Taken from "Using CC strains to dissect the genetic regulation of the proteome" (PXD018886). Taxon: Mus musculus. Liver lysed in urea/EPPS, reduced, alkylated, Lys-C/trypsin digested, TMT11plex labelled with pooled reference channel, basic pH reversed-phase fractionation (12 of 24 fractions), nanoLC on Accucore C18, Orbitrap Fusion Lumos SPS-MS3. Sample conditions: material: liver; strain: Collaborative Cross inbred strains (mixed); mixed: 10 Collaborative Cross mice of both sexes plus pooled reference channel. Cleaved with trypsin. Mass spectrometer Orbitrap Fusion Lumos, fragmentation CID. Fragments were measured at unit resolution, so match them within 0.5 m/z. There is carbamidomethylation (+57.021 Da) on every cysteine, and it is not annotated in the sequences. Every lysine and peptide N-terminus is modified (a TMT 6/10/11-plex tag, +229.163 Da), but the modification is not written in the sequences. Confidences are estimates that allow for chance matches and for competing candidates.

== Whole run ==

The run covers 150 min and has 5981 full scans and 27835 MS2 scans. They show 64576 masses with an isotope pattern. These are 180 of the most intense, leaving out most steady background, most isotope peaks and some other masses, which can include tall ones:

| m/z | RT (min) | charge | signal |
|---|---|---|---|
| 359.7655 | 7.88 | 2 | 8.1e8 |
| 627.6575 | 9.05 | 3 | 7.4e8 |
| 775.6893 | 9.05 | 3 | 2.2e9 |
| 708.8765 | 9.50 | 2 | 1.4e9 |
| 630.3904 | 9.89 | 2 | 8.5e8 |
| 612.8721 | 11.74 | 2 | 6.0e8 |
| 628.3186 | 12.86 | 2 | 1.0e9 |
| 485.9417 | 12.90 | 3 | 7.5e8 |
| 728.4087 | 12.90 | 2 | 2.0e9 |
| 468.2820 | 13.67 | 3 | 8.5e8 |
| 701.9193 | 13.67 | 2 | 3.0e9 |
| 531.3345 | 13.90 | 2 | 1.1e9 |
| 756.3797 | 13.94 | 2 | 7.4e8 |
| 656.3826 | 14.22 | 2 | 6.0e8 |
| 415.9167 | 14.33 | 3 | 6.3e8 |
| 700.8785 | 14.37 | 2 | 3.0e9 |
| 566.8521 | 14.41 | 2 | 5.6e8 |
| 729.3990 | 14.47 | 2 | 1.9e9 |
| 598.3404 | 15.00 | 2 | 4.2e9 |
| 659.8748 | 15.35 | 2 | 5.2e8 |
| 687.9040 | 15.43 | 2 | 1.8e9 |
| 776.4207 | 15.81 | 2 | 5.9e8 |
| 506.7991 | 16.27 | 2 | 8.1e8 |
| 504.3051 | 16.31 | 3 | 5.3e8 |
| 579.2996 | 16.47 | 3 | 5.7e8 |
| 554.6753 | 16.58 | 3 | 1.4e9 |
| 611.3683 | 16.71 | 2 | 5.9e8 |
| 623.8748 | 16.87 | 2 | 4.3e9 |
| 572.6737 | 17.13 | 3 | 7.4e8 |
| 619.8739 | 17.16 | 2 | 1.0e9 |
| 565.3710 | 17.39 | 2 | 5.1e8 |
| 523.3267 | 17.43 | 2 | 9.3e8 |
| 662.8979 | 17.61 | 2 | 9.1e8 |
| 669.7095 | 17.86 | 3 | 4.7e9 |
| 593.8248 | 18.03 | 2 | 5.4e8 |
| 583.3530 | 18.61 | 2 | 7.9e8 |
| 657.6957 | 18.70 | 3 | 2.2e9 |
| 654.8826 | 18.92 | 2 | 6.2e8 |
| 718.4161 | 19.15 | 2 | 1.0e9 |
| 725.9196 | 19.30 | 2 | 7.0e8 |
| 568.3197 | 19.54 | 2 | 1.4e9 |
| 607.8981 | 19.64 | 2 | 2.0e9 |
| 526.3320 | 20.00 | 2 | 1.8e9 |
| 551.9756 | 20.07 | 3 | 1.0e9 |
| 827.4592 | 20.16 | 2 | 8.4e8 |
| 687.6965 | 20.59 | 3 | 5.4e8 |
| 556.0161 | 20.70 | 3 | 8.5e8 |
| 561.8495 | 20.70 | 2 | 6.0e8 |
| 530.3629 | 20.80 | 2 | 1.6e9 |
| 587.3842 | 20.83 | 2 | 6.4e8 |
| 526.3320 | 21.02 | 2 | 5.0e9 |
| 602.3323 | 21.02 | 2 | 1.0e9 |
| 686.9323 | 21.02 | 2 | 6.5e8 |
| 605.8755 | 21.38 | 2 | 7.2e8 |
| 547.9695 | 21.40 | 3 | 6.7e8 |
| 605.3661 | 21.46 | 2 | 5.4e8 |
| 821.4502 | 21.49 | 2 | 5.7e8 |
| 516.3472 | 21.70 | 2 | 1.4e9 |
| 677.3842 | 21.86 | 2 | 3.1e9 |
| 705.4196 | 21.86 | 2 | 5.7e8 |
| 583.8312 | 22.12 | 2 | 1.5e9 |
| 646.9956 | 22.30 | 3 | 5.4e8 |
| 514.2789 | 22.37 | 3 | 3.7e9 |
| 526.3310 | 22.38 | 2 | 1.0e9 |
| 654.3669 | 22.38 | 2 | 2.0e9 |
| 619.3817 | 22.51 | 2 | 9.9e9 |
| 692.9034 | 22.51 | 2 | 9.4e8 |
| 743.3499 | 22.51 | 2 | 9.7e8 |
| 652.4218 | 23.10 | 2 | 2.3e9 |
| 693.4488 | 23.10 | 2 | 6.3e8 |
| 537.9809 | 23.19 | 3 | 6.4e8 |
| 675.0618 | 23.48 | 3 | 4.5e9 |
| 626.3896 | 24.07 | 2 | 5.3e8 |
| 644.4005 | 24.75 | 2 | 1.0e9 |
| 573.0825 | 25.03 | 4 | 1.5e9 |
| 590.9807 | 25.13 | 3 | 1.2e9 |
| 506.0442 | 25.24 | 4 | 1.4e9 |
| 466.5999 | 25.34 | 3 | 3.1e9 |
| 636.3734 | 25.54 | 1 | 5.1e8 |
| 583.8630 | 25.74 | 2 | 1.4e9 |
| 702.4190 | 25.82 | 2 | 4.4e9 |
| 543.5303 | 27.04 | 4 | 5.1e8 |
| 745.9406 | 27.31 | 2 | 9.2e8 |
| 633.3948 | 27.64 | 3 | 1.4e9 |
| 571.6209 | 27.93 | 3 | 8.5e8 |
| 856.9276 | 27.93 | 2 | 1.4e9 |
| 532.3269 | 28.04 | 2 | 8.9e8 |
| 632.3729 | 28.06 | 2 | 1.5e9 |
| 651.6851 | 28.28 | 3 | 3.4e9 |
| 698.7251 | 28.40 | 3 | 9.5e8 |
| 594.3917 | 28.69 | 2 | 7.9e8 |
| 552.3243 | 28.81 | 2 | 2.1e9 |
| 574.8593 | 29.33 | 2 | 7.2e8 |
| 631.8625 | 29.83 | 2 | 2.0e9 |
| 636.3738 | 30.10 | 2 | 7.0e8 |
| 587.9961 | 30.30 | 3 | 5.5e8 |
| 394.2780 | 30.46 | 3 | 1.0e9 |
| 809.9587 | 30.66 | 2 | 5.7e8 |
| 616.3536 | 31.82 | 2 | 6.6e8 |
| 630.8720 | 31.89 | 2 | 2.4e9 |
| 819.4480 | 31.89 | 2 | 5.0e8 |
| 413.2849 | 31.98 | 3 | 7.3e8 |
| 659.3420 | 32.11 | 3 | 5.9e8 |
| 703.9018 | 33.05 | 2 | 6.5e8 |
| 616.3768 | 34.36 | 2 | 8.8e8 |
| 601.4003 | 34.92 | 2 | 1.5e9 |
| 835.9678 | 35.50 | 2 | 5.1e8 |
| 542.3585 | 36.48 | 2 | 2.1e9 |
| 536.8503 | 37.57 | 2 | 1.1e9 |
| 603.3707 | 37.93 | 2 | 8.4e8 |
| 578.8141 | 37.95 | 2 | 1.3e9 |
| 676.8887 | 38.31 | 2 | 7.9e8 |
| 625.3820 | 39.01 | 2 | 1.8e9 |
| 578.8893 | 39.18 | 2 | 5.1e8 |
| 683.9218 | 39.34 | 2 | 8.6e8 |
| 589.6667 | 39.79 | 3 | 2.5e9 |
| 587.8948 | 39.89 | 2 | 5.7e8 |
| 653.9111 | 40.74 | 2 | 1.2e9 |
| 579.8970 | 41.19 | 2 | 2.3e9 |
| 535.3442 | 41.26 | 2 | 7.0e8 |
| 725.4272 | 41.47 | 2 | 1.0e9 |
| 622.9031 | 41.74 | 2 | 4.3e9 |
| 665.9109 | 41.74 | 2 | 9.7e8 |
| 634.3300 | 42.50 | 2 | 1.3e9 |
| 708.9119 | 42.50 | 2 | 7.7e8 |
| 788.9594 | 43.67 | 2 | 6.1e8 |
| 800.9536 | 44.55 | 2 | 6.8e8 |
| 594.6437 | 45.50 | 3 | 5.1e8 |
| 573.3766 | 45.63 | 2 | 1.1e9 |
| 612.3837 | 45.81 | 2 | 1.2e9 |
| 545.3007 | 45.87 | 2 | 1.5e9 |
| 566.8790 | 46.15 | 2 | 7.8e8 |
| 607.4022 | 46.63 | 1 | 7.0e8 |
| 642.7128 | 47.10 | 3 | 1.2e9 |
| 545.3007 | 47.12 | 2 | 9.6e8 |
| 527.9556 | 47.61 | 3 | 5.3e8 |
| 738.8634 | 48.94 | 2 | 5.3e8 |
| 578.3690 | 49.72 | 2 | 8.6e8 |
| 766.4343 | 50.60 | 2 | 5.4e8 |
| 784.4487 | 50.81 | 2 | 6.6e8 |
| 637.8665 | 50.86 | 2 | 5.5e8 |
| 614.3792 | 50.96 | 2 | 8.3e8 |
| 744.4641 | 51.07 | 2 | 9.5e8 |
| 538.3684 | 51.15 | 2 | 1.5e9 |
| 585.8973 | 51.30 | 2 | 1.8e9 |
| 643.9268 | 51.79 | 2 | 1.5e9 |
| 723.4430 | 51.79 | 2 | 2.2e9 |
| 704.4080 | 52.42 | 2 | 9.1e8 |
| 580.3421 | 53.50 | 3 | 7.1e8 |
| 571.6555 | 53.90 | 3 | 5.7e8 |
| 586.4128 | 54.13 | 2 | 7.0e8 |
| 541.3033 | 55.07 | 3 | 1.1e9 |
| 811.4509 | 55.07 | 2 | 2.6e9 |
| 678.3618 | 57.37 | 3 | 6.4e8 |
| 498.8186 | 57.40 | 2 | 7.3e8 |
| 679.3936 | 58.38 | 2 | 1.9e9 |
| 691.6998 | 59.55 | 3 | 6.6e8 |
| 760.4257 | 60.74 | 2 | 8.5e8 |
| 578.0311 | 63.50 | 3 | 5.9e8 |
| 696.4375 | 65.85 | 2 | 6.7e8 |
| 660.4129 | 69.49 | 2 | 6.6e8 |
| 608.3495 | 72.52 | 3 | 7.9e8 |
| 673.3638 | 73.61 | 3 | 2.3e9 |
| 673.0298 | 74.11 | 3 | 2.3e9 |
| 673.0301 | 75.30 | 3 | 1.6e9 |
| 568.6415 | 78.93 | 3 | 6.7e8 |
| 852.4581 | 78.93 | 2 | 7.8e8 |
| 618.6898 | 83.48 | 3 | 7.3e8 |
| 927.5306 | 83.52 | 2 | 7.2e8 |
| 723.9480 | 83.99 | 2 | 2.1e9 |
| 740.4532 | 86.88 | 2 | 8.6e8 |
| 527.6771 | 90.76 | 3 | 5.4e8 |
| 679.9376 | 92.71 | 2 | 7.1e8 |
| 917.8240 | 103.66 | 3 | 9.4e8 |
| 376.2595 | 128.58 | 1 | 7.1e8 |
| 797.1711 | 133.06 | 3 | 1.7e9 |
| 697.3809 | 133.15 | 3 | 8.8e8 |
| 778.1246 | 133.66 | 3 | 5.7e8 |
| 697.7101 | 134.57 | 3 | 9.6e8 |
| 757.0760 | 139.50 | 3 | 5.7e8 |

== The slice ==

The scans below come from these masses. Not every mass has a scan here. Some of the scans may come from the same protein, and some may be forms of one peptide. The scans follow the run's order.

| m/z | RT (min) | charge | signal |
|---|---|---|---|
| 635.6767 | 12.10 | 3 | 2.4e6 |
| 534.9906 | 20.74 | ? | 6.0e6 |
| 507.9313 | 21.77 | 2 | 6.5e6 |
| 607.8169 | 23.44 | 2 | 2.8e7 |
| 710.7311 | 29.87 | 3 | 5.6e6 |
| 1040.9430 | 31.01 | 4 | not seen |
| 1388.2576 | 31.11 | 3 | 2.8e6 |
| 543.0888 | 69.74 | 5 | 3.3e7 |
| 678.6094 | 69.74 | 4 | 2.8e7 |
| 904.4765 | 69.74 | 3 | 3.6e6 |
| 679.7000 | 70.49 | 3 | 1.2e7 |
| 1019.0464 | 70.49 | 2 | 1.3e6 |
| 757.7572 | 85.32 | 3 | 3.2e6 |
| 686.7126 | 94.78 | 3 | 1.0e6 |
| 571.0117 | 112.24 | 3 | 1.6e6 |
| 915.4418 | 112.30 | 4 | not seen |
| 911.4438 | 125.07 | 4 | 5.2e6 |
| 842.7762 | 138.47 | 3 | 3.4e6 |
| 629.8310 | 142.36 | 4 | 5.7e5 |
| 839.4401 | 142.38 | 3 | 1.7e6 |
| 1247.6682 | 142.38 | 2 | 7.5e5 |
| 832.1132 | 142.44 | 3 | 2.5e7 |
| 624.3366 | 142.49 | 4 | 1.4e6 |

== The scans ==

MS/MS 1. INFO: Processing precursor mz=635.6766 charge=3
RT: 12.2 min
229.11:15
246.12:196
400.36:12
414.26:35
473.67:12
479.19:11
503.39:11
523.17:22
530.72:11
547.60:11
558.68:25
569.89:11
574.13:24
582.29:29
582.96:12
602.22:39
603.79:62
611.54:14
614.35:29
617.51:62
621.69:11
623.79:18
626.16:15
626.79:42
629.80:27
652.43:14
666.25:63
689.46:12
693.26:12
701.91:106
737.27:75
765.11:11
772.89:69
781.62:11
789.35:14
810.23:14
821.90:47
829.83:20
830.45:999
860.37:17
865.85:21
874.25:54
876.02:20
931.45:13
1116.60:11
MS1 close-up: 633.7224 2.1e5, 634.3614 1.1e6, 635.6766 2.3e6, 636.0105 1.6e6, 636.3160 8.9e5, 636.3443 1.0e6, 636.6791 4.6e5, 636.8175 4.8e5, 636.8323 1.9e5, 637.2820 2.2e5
Interpreted peaks:
y2: 246.12
y6: 574.13
y8: 789.35
y9: 860.37
y10: 931.45
b7²⁺: 523.17
b8: 1116.60
b8²⁺: 558.68
b9²⁺: 602.22
b10²⁺: 666.25
b11²⁺: 701.91
b13²⁺: 772.89
b14²⁺: 830.45
b15²⁺: 865.85
precursor-H2O³⁺: 629.80
First choice: ALRQEFAASQAAADAR, almost certain

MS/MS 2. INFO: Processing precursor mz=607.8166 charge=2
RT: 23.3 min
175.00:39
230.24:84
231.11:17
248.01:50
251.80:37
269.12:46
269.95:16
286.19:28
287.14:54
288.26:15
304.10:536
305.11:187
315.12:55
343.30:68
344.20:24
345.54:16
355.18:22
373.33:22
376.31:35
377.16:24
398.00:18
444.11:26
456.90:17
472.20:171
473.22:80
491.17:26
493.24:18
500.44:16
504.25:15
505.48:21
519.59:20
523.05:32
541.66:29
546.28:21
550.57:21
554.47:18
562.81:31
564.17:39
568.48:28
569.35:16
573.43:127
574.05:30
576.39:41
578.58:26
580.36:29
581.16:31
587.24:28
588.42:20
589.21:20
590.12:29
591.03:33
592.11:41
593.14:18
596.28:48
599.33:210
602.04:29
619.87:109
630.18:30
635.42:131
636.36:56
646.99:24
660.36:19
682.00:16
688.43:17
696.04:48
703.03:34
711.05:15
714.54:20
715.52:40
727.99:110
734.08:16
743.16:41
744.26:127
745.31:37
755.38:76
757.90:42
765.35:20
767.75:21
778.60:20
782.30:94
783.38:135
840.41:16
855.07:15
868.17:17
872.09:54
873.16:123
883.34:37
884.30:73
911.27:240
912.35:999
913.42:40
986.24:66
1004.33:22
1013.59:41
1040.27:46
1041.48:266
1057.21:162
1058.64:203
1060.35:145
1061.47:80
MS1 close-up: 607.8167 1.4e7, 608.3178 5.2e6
Interpreted peaks:
y1: 175.00
y2: 304.10
b1: 343.30
b2: 472.20
b3: 635.42
b4: 782.30
b5: 911.27
y2-NH3: 287.14
a1: 315.12
b3 isotope: 636.36
First choice: LEYFEER, highly likely

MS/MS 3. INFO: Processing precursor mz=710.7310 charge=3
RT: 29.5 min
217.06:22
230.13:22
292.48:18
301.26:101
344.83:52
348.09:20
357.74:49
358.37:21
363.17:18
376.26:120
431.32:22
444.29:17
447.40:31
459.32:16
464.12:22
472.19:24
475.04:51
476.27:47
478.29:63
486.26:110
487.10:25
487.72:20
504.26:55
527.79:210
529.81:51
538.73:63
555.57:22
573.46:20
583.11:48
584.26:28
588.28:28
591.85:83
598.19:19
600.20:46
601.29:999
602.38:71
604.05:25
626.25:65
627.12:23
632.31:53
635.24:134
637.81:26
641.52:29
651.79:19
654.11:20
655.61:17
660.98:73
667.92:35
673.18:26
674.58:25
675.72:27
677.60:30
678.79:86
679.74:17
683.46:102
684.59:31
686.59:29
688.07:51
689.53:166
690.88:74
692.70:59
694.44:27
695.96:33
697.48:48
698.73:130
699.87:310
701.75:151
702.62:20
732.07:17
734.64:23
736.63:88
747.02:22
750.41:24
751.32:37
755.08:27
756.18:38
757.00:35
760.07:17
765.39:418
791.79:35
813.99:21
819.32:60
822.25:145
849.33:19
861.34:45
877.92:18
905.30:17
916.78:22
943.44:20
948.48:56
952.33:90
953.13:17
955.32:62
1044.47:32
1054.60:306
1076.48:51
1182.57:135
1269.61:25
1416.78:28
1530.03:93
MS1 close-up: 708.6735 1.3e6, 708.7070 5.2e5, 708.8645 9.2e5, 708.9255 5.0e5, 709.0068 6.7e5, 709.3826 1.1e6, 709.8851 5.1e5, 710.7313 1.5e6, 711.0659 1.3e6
Interpreted peaks:
y1: 376.26
y2: 504.26
y3: 601.29
y3²⁺: 301.26
y4²⁺: 357.74
y6: 948.48
y7²⁺: 538.73
y8²⁺: 588.28
b2: 486.26
b7: 1054.60
b7²⁺: 527.79
b8: 1182.57
b8²⁺: 591.85
b9: 1269.61
b9²⁺: 635.24
b10: 1416.78
b11²⁺: 765.39
b4-NH3: 694.44
b10-H2O²⁺: 699.87
a4: 683.46
y10-H2O²⁺ or y10-NH3²⁺: 701.75
b2 isotope: 487.10
y3 isotope: 602.38
First choice: QQPQPFVQSM[+15.9949]LPQK, almost certain

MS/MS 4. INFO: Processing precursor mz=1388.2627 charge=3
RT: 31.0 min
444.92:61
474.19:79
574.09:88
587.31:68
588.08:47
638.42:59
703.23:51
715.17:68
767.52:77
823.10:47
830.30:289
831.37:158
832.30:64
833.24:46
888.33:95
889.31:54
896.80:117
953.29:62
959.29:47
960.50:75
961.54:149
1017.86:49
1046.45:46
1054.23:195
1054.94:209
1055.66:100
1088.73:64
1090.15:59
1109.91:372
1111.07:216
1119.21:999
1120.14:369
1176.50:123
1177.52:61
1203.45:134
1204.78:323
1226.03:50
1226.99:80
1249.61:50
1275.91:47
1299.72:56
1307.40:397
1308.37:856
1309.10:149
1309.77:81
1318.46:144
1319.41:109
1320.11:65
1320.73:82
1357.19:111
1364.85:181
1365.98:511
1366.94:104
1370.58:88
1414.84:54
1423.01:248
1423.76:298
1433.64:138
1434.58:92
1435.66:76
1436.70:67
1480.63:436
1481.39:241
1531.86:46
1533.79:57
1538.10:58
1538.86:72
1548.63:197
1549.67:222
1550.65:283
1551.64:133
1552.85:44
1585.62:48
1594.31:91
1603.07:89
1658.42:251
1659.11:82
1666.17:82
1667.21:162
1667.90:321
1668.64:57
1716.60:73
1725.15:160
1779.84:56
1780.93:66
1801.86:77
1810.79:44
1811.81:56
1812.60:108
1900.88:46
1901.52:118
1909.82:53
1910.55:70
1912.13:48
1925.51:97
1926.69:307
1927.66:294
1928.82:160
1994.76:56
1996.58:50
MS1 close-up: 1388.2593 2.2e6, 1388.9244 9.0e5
Interpreted peaks:
y6: 888.33
y6²⁺: 444.92
y8²⁺: 574.09
y9²⁺: 638.42
y11: 1533.79
y11²⁺: 767.52
y16²⁺: 1054.23
y20²⁺: 1307.40
y21²⁺: 1364.85
b2: 474.19
b3: 587.31
b5: 830.30
b6: 959.29
b8: 1203.45
b9: 1318.46
b10: 1433.64
b11: 1548.63
b13: 1810.79
y18²⁺ or b18-H2O²⁺: 1176.50
y6 isotope: 889.31
b9 isotope: 1319.41
b10 isotope: 1434.58
b11 isotope: 1549.67
b13 isotope: 1811.81
First choice: DEIQDEEDDDDYVDEGEEEEEEEEEGLRGEK isolated at M+2, almost certain

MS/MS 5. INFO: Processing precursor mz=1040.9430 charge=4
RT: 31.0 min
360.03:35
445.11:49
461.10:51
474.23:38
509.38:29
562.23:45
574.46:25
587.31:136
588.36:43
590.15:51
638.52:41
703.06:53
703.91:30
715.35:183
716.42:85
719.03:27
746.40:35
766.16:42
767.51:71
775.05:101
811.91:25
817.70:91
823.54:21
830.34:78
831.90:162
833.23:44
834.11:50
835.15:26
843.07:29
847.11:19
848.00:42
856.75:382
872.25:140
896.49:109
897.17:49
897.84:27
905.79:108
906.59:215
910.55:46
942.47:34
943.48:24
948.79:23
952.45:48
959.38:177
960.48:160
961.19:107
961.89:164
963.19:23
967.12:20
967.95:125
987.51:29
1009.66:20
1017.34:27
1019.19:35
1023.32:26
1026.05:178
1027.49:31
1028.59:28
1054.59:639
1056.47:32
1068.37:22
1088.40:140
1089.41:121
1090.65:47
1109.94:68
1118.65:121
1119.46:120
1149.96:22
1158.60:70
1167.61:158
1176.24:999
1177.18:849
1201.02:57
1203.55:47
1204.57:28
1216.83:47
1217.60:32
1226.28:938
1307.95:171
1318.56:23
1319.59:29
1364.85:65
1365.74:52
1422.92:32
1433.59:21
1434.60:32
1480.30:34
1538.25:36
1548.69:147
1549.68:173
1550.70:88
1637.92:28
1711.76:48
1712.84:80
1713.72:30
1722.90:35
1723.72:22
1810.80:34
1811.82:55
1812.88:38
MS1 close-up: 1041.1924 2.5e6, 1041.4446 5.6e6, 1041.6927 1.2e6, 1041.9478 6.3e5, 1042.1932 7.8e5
Interpreted peaks:
y3: 562.23
y12²⁺: 831.90
y13²⁺: 896.49
y14²⁺: 961.19
y17²⁺: 1118.65
y18²⁺: 1176.24
y19³⁺: 817.70
y21²⁺: 1364.85
b2: 474.23
b3: 587.31
b4: 715.35
b5: 830.34
b6: 959.38
b7: 1088.40
b8: 1203.55
b9: 1318.56
b10: 1433.59
b11: 1548.69
b11²⁺: 775.05
b12: 1711.76
b12²⁺: 856.75
b13: 1810.80
b13²⁺: 905.79
b16²⁺: 1056.47
b3 isotope: 588.36
b4 isotope: 716.42
b7 isotope: 1089.41
b8 isotope: 1204.57
b11 isotope: 1549.68
First choice: DEIQDEEDDDDYVDEGEEEEEEEEEGLRGEK, almost certain

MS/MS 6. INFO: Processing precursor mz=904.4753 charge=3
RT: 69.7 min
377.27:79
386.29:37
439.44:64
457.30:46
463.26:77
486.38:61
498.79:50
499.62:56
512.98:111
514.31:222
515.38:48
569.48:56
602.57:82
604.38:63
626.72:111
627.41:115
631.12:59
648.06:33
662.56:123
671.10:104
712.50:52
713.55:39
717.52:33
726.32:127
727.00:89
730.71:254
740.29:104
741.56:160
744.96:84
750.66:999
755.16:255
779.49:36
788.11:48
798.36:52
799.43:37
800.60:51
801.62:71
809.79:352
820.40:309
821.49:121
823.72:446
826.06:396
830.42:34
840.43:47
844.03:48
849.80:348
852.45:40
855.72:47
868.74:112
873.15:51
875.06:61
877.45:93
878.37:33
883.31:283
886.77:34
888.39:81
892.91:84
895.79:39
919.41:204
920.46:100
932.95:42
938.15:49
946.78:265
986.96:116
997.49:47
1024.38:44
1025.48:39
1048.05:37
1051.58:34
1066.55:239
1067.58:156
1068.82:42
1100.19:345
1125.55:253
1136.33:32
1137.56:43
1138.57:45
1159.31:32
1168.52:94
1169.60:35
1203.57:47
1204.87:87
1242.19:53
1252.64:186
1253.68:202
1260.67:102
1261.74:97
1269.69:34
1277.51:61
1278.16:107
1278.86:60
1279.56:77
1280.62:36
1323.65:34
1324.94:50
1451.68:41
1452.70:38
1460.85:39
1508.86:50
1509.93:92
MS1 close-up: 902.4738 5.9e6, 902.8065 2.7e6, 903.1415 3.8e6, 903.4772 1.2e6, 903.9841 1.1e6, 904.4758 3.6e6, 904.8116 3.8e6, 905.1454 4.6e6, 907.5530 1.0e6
Interpreted peaks:
y4: 463.26
y5: 820.40
y6: 919.41
y7: 1066.55
y8: 1203.57
y8²⁺: 602.57
y9: 1260.67
y11²⁺: 730.71
y15²⁺: 986.96
y18²⁺: 1168.52
b1: 377.27
b2: 514.31
b4: 740.29
b5: 877.45
b6: 1024.38
b6²⁺: 512.98
b7: 1137.56
b8: 1252.64
b8²⁺: 626.72
b9: 1323.65
b9²⁺: 662.56
b10: 1451.68
b10²⁺: 726.32
b11: 1508.86
b11²⁺: 755.16
b12²⁺: 823.72
b14²⁺: 946.78
b15²⁺: 1125.55
b15³⁺: 750.66
b17³⁺: 826.06
b18³⁺: 849.80
b13-NH3²⁺ or b13-H2O²⁺: 888.39
b2 isotope: 515.38
y5 isotope: 821.49
b5 isotope: 878.37
y6 isotope: 920.46
y7 isotope: 1067.58
y9 isotope: 1261.74
b10 isotope: 1452.70
First choice: FHPEHFLDAQGHFVKPEAF, almost certain

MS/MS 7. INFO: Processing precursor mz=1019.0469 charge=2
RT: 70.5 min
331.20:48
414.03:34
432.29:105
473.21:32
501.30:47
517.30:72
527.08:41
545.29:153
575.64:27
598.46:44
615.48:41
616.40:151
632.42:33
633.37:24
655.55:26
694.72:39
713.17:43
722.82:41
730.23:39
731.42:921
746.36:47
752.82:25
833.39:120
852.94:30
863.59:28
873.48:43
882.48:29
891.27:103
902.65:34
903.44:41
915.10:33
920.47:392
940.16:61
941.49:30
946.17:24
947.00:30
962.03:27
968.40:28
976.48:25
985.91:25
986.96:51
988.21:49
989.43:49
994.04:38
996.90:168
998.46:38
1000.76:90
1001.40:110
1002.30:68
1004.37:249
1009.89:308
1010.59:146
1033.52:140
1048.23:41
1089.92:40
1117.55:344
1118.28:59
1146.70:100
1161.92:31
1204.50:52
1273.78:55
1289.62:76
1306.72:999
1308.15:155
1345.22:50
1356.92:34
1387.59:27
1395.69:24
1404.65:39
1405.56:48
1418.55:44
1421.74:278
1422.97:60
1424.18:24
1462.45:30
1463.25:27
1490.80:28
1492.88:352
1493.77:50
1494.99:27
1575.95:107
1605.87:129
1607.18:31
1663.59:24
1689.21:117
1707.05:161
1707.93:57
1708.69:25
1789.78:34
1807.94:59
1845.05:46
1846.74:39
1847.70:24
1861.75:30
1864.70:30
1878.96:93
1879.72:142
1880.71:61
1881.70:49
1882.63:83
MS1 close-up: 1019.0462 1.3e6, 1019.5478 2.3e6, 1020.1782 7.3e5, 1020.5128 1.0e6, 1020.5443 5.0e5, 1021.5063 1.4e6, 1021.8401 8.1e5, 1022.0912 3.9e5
Interpreted peaks:
y6: 632.42
y7: 746.36
y8: 833.39
y9: 920.47
y10: 1033.52
y11: 1146.70
y12: 1306.72
y13: 1421.74
y14: 1492.88
y15: 1605.87
y16: 1707.05
b2: 432.29
b3: 545.29
b4: 616.40
b5: 731.42
b6: 891.27
b7: 1004.37
b8: 1117.55
b13: 1575.95
y9-NH3: 903.44
y12-NH3: 1289.62
y13-NH3: 1404.65
b4-H2O: 598.46
b6-H2O: 873.48
b10-H2O: 1273.78
b11-H2O: 1387.59
b16-H2O: 1845.05
a6: 863.59
a7: 976.48
precursor-H2O²⁺: 1009.89
y14 isotope: 1493.77
y16 isotope: 1707.93
First choice: TTLADCLISSNGIISSR, almost certain

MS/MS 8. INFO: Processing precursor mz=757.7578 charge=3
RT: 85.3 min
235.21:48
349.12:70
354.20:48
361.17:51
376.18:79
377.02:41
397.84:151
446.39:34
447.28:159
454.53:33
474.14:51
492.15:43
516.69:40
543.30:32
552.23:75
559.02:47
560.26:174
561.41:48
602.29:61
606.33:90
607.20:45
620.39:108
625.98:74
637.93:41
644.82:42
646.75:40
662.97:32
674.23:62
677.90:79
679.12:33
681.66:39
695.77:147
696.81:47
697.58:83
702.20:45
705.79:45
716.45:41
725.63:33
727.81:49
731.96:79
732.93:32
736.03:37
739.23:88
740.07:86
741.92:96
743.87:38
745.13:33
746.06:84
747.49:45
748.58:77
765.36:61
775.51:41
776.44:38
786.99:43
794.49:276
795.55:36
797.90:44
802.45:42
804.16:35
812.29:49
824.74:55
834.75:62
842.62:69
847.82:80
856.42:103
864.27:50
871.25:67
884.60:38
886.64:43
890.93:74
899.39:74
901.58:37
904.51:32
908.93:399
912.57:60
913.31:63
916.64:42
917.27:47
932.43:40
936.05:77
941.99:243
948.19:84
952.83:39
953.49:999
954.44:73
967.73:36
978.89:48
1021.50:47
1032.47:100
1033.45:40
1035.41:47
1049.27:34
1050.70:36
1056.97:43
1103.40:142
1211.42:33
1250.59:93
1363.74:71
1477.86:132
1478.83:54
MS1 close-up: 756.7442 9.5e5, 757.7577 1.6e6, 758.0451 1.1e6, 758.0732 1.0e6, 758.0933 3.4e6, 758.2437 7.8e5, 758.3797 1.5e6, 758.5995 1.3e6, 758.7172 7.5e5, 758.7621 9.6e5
Interpreted peaks:
y1: 376.18
y2: 447.28
y3: 560.26
y4: 697.58
y5: 794.49
y5²⁺: 397.84
y6: 908.93
y7: 1021.50
y9²⁺: 620.39
y10²⁺: 677.90
b1: 361.17
b2: 474.14
b4: 674.23
b5: 802.45
b7: 1032.47
b8: 1103.40
b9: 1250.59
b10: 1363.74
b11: 1477.86
b11²⁺: 739.23
b13²⁺ or y13²⁺: 856.42
y5 isotope: 795.55
b7 isotope: 1033.45
b11 isotope: 1478.83
First choice: MLSIQDDAFINPHLAK, almost certain

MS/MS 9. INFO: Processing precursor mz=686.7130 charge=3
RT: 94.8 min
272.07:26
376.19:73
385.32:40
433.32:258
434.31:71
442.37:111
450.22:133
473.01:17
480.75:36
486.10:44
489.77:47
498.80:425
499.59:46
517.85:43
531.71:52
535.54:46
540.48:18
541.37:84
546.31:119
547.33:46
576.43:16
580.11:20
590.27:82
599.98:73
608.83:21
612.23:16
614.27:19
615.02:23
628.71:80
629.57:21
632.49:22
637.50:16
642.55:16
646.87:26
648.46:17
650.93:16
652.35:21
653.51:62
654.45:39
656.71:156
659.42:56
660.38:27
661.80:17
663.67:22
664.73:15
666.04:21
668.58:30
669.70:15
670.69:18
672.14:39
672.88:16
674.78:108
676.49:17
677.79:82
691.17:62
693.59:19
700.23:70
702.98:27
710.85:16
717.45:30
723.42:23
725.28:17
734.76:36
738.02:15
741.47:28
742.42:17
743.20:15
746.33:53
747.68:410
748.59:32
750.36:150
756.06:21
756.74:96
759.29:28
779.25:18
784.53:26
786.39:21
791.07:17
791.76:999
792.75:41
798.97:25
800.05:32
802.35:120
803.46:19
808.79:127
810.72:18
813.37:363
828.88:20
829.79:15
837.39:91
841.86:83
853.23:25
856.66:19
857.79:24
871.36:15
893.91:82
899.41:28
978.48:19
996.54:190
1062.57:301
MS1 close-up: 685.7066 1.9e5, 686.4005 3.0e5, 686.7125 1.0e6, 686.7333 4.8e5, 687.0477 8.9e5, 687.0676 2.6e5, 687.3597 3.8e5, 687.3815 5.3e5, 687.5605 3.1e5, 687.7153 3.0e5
Interpreted peaks:
y2: 272.07
y3: 385.32
y4: 442.37
y5: 541.37
y9²⁺: 450.22
y10: 996.54
y10²⁺: 498.80
y16²⁺: 841.86
b3: 590.27
b5: 802.35
b7: 1062.57
b13²⁺: 808.79
b14²⁺: 837.39
b15²⁺: 893.91
b12-H2O²⁺: 750.36
b5 isotope: 803.46
First choice: FNVPDPYPGSTLVGLPR, almost certain

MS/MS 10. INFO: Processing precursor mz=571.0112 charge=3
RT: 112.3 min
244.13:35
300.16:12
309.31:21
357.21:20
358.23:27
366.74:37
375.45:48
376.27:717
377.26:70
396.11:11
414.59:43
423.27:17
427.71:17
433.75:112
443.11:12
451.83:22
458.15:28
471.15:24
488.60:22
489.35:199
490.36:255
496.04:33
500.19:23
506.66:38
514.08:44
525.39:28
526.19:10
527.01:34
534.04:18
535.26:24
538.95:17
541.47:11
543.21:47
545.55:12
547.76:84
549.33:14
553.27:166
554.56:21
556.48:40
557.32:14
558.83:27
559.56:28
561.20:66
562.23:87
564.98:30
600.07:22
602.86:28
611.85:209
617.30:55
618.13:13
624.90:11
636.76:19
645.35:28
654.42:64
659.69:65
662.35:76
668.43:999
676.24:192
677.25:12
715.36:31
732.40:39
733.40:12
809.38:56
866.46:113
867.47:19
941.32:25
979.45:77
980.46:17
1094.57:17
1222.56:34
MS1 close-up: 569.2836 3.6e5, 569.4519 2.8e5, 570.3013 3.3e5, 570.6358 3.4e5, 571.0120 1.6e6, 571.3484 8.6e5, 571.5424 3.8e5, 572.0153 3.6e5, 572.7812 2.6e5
Interpreted peaks:
y1: 376.27
y2: 489.35
y3: 617.30
y3²⁺: 309.31
y4: 732.40
y4²⁺: 366.74
y6²⁺: 451.83
y7²⁺: 525.39
b3: 561.20
b4: 662.35
b5: 809.38
b6: 866.46
b6²⁺: 433.75
b7: 979.45
b7²⁺: 490.36
b8: 1094.57
b8²⁺: 547.76
b9: 1222.56
b9²⁺: 611.85
y1-H2O: 358.23
y4-NH3: 715.36
b3-H2O: 543.21
b9-H2O²⁺: 602.86
y3 isotope: 618.13
y4 isotope: 733.40
b6 isotope: 867.47
b7 isotope: 980.46
First choice: FALTFGLDQIK, about even or FALTFGLDQLK, about even
The I/L forms fit the peaks equally well.

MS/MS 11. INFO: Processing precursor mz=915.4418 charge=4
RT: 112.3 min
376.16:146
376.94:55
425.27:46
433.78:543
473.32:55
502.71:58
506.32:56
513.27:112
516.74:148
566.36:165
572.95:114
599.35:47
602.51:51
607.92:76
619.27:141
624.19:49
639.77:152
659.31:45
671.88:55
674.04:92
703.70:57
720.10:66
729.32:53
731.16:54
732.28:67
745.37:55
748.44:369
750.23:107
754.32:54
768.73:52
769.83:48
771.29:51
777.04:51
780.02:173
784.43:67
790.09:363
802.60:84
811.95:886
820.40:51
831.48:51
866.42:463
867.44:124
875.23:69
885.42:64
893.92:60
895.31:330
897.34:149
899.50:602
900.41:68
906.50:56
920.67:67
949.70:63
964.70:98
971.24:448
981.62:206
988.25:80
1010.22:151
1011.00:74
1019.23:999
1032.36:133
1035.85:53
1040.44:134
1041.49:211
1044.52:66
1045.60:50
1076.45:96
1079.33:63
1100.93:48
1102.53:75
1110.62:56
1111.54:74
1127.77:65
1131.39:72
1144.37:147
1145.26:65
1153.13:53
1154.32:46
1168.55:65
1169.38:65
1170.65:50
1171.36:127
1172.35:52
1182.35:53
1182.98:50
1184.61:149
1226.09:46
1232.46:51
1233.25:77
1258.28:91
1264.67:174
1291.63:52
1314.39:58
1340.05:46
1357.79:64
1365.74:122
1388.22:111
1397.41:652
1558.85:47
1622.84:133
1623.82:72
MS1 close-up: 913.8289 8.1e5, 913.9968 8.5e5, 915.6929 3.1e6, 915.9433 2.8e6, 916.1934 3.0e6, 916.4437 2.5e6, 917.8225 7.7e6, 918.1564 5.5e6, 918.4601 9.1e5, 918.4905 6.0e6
Interpreted peaks:
y1: 376.16
y2: 513.27
y5: 866.42
y5²⁺: 433.78
y6: 981.62
y7: 1144.37
y7²⁺: 572.95
y8: 1291.63
y14²⁺: 1019.23
y15²⁺: 1076.45
y18²⁺: 1264.67
y21³⁺: 971.24
b3: 619.27
b4: 748.44
b5: 895.31
b6: 1032.36
b6²⁺: 516.74
b7: 1131.39
b7²⁺: 566.36
b8²⁺: 639.77
b11: 1622.84
b11²⁺: 811.95
b17²⁺: 1184.61
b18²⁺: 1258.28
b20²⁺: 1397.41
b20-H2O²⁺: 1388.22
b14²⁺ or y14-H2O²⁺: 1010.22
y5 isotope: 867.44
y7 isotope: 1145.26
b11 isotope: 1623.82
First choice: ELFEFHVM[+15.9949]QTDPNWSNFFYDPQQHK, almost certain

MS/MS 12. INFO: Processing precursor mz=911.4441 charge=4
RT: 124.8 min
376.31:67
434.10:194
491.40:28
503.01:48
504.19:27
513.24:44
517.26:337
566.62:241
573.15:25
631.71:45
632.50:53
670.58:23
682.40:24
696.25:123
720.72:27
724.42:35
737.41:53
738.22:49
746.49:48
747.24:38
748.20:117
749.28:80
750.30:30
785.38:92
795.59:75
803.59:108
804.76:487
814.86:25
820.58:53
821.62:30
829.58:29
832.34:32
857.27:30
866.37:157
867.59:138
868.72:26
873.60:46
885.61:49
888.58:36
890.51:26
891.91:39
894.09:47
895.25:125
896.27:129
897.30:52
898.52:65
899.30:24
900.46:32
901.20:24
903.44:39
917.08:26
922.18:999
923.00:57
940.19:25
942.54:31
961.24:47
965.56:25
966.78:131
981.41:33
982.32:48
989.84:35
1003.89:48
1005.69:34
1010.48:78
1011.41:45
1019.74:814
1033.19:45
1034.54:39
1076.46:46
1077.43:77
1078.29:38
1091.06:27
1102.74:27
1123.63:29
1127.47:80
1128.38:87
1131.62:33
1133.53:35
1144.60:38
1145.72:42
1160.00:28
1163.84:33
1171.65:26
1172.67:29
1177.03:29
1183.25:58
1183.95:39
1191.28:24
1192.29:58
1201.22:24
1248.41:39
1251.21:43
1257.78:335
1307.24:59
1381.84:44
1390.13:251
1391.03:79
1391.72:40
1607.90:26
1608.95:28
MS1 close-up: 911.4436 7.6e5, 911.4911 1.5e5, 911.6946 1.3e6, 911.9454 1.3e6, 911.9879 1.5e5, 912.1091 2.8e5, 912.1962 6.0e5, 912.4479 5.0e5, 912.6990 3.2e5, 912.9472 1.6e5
Against scan 11, this peptide measures about 15.99 Da lighter. Shared peaks include that scan's b7²⁺, y1, y2, y5, y5²⁺, y6, y7 and y15²⁺. Moved by the same mass, divided by the ion's charge: scan 11's b11²⁺ to 803.59.
Interpreted peaks:
y1: 376.31
y2: 513.24
y5: 866.37
y5²⁺: 434.10
y6: 981.41
y7: 1144.60
y15²⁺: 1076.46
b4: 748.20
b5: 895.25
b6²⁺: 517.26
b7: 1131.62
b7²⁺: 566.62
b9²⁺: 696.25
b11²⁺: 803.59
y7-NH3 or y16²⁺: 1127.47
First choice: ELFEFHVMQTDPNWSNFFYDPQQHK, almost certain

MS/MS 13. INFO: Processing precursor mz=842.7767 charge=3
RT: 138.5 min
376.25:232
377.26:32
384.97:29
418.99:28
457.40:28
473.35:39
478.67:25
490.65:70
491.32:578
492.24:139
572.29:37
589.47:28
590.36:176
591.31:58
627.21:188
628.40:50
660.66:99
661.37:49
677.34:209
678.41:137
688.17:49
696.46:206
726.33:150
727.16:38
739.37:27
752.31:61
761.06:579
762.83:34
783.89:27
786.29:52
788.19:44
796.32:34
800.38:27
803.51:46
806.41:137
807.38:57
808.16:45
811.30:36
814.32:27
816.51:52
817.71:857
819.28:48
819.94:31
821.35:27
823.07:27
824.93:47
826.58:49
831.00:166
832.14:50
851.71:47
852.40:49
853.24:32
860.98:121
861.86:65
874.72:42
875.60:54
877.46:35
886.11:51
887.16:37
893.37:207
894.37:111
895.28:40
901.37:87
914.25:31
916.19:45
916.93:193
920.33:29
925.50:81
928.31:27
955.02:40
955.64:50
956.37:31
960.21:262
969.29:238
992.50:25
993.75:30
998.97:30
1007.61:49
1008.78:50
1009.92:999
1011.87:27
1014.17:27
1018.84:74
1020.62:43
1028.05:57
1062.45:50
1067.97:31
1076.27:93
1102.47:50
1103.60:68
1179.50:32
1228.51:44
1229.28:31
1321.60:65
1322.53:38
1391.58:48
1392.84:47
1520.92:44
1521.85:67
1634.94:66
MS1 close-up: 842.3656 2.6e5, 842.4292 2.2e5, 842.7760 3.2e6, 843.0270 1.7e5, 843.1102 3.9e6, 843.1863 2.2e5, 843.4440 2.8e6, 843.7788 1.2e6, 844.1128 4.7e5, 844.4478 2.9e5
Interpreted peaks:
y1: 376.25
y2: 491.32
y3: 590.36
y4: 677.34
y5: 806.41
y6: 893.37
y13²⁺: 901.37
b2: 457.40
b5: 726.33
b7: 955.64
b8: 1102.47
b9²⁺: 660.66
b10: 1391.58
b10²⁺: 696.46
b11²⁺: 761.06
b12²⁺: 817.71
b13²⁺: 860.98
b14²⁺: 925.50
b15²⁺: 969.29
b17²⁺: 1076.27
y3-H2O: 572.29
b15-H2O²⁺: 960.21
b16-H2O²⁺: 1009.92
b14-H2O²⁺ or b14-NH3²⁺: 916.93
y1 isotope: 377.26
y2 isotope: 492.24
y3 isotope: 591.31
b5 isotope: 727.16
y5 isotope: 807.38
y6 isotope: 894.37
First choice: LNAVVNDFW[+31.9898]AEISESVDK, highly likely

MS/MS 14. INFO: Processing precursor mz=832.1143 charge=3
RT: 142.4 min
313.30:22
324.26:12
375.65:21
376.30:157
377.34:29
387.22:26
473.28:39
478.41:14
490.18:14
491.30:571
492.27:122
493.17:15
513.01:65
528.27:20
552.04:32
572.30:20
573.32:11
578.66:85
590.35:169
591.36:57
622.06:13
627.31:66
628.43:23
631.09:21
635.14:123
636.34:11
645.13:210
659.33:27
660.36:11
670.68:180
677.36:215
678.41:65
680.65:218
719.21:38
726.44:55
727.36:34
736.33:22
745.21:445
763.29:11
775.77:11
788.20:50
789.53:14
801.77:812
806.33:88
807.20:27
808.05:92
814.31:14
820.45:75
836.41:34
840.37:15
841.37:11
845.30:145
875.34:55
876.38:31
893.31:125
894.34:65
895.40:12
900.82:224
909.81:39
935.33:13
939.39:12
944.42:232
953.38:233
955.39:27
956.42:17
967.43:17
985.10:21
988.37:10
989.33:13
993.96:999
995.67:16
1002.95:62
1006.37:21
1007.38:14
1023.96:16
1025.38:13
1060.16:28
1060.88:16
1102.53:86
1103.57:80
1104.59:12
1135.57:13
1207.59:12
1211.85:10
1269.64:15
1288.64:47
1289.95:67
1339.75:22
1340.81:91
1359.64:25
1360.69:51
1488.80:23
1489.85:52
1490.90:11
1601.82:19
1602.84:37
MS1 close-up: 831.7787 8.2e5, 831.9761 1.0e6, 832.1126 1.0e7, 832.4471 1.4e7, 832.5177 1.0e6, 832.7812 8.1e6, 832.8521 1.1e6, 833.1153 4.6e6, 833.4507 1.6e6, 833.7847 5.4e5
Relative to scan 13, this peptide measures about 31.99 Da lighter. The peaks in common include scan 13's b7, b8, y1, y2, y3, y4, y5 and y6. Moved by the same mass, divided by the ion's charge: scan 13's b9²⁺ to 645.13, b10 to 1359.64, b10²⁺ to 680.65, b11²⁺ to 745.21, b12²⁺ to 801.77.
Interpreted peaks:
y1: 376.30
y2: 491.30
y3: 590.35
y4: 677.36
y5: 806.33
y6: 893.31
b4: 627.31
b5: 726.44
b7: 955.39
b8: 1102.53
b9: 1288.64
b9²⁺: 645.13
b10: 1359.64
b10²⁺: 680.65
b11: 1488.80
b11²⁺: 745.21
b12: 1601.82
b12²⁺: 801.77
b13²⁺: 845.30
b15²⁺: 953.38
b17²⁺: 1060.16
y2-H2O: 473.28
y4-H2O: 659.33
y6-H2O: 875.34
b16-H2O²⁺: 993.96
b14-H2O²⁺ or b14-NH3²⁺: 900.82
b15-H2O²⁺ or b15-NH3²⁺: 944.42
y1 isotope: 377.34
y2 isotope: 492.27
y3 isotope: 591.36
b4 isotope: 628.43
y4-H2O isotope: 660.36
y4 isotope: 678.41
b5 isotope: 727.36
y5 isotope: 807.20
y6 isotope: 894.34
b7 isotope: 956.42
First choice: LNAVVNDFWAEISESVDK, almost certain

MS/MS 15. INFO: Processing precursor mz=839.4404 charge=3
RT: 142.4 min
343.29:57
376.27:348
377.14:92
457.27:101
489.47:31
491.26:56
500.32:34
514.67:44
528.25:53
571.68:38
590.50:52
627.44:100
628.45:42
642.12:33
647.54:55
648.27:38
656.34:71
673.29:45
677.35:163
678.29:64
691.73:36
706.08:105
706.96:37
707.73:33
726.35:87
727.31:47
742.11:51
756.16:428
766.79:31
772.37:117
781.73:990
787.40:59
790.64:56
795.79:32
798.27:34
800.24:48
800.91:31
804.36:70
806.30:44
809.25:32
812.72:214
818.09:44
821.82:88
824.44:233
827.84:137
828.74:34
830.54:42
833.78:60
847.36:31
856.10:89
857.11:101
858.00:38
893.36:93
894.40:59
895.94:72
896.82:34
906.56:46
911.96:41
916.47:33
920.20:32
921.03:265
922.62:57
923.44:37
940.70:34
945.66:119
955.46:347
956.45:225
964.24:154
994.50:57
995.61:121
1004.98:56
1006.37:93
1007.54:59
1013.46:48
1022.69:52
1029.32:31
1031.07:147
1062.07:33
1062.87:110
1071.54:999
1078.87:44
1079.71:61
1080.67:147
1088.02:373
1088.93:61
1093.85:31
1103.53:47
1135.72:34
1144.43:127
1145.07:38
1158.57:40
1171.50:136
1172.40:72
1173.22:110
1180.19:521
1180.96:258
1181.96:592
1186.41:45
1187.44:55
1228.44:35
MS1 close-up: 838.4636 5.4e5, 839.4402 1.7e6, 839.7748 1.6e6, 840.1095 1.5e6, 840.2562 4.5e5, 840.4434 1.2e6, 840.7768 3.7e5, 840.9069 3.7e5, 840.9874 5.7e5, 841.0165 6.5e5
Compared with scan 14, this peptide measures about 21.98 Da heavier. Shared peaks include that scan's b4, b5, b7, y1, y2, y4, y5 and y6. Moved by the same mass, divided by the ion's charge: that scan's b11²⁺ to 756.16, b12²⁺ to 812.72, b13²⁺ to 856.10, b15²⁺ to 964.24.
Interpreted peaks:
y1: 376.27
y2: 491.26
y4: 677.35
y5: 806.30
y6: 893.36
y7: 1006.37
y9: 1228.44
y11²⁺: 781.73
y14²⁺: 945.66
y17²⁺: 1088.02
b1: 343.29
b2: 457.27
b3: 528.25
b4: 627.44
b5: 726.35
b7: 955.46
b11²⁺: 756.16
b12²⁺: 812.72
b13²⁺: 856.10
b15²⁺: 964.24
y11-H2O²⁺: 772.37
a3: 500.32
y1 isotope: 377.14
b4 isotope: 628.45
y4 isotope: 678.29
b5 isotope: 727.31
y6 isotope: 894.40
b7 isotope: 956.45
y7 isotope: 1007.54
First choice: LNAVVNDFWAEISESVDK and a sodium ion in place of a proton (+21.982 Da), position not fixed by the fragments, highly likely

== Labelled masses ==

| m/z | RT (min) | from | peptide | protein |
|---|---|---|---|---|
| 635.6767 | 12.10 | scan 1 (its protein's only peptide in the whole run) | ALRQEFAASQAAADAR | Pam16 (rests on one peptide) |
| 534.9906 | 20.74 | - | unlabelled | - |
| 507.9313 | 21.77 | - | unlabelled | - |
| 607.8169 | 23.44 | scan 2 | LEYFEER | Coq8a |
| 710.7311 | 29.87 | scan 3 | QQPQPFVQSM[+15.9949]LPQK | Hsdl2 |
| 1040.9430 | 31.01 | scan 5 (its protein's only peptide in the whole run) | DEIQDEEDDDDYVDEGEEEEEEEEEGLRGEK | Anp32e (rests on one peptide) |
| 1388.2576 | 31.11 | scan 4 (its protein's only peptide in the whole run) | DEIQDEEDDDDYVDEGEEEEEEEEEGLRGEK isolated at M+2 | Anp32e (rests on one peptide) |
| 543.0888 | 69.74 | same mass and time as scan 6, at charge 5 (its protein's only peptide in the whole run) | FHPEHFLDAQGHFVKPEAF | Cyp2d9 (or a close relative) (rests on one peptide) |
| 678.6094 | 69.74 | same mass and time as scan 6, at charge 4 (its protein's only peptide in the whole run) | FHPEHFLDAQGHFVKPEAF | Cyp2d9 (or a close relative) (rests on one peptide) |
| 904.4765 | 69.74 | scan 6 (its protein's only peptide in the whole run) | FHPEHFLDAQGHFVKPEAF | Cyp2d9 (or a close relative) (rests on one peptide) |
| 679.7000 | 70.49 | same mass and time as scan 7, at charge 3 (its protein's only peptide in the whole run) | TTLADCLISSNGIISSR | Efl1 (rests on one peptide) |
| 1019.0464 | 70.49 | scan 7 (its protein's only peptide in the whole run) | TTLADCLISSNGIISSR | Efl1 (rests on one peptide) |
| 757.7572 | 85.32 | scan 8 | MLSIQDDAFINPHLAK | Coq8a |
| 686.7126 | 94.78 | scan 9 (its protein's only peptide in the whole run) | FNVPDPYPGSTLVGLPR | Gpatch1 (rests on one peptide) |
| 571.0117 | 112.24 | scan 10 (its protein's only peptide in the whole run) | FALTFGLDQIK (I or L uncertain) | Stag1 (or a close relative) (rests on one peptide) |
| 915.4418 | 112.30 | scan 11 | ELFEFHVM[+15.9949]QTDPNWSNFFYDPQQHK | Coq8a |
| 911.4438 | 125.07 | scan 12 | ELFEFHVMQTDPNWSNFFYDPQQHK | Coq8a |
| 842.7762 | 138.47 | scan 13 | LNAVVNDFW[+31.9898]AEISESVDK | Psmd1 |
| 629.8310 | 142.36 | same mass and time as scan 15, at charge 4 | LNAVVNDFWAEISESVDK plus a sodium ion in place of a proton (+21.982 Da), site not determined | Psmd1 |
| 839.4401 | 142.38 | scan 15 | LNAVVNDFWAEISESVDK and a sodium ion in place of a proton (+21.982 Da), position not fixed by the fragments | Psmd1 |
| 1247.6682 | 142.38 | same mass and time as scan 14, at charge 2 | LNAVVNDFWAEISESVDK | Psmd1 |
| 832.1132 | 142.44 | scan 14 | LNAVVNDFWAEISESVDK | Psmd1 |
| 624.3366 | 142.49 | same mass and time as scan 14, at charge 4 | LNAVVNDFWAEISESVDK | Psmd1 |

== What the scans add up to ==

- Scans 2, 8, 11 and 12: 3 peptides of Atypical kinase COQ8A, mitochondrial (Coq8a, Q60936). These scans cover residues 277-292, 325-331 and 475-499 of its 645 residues.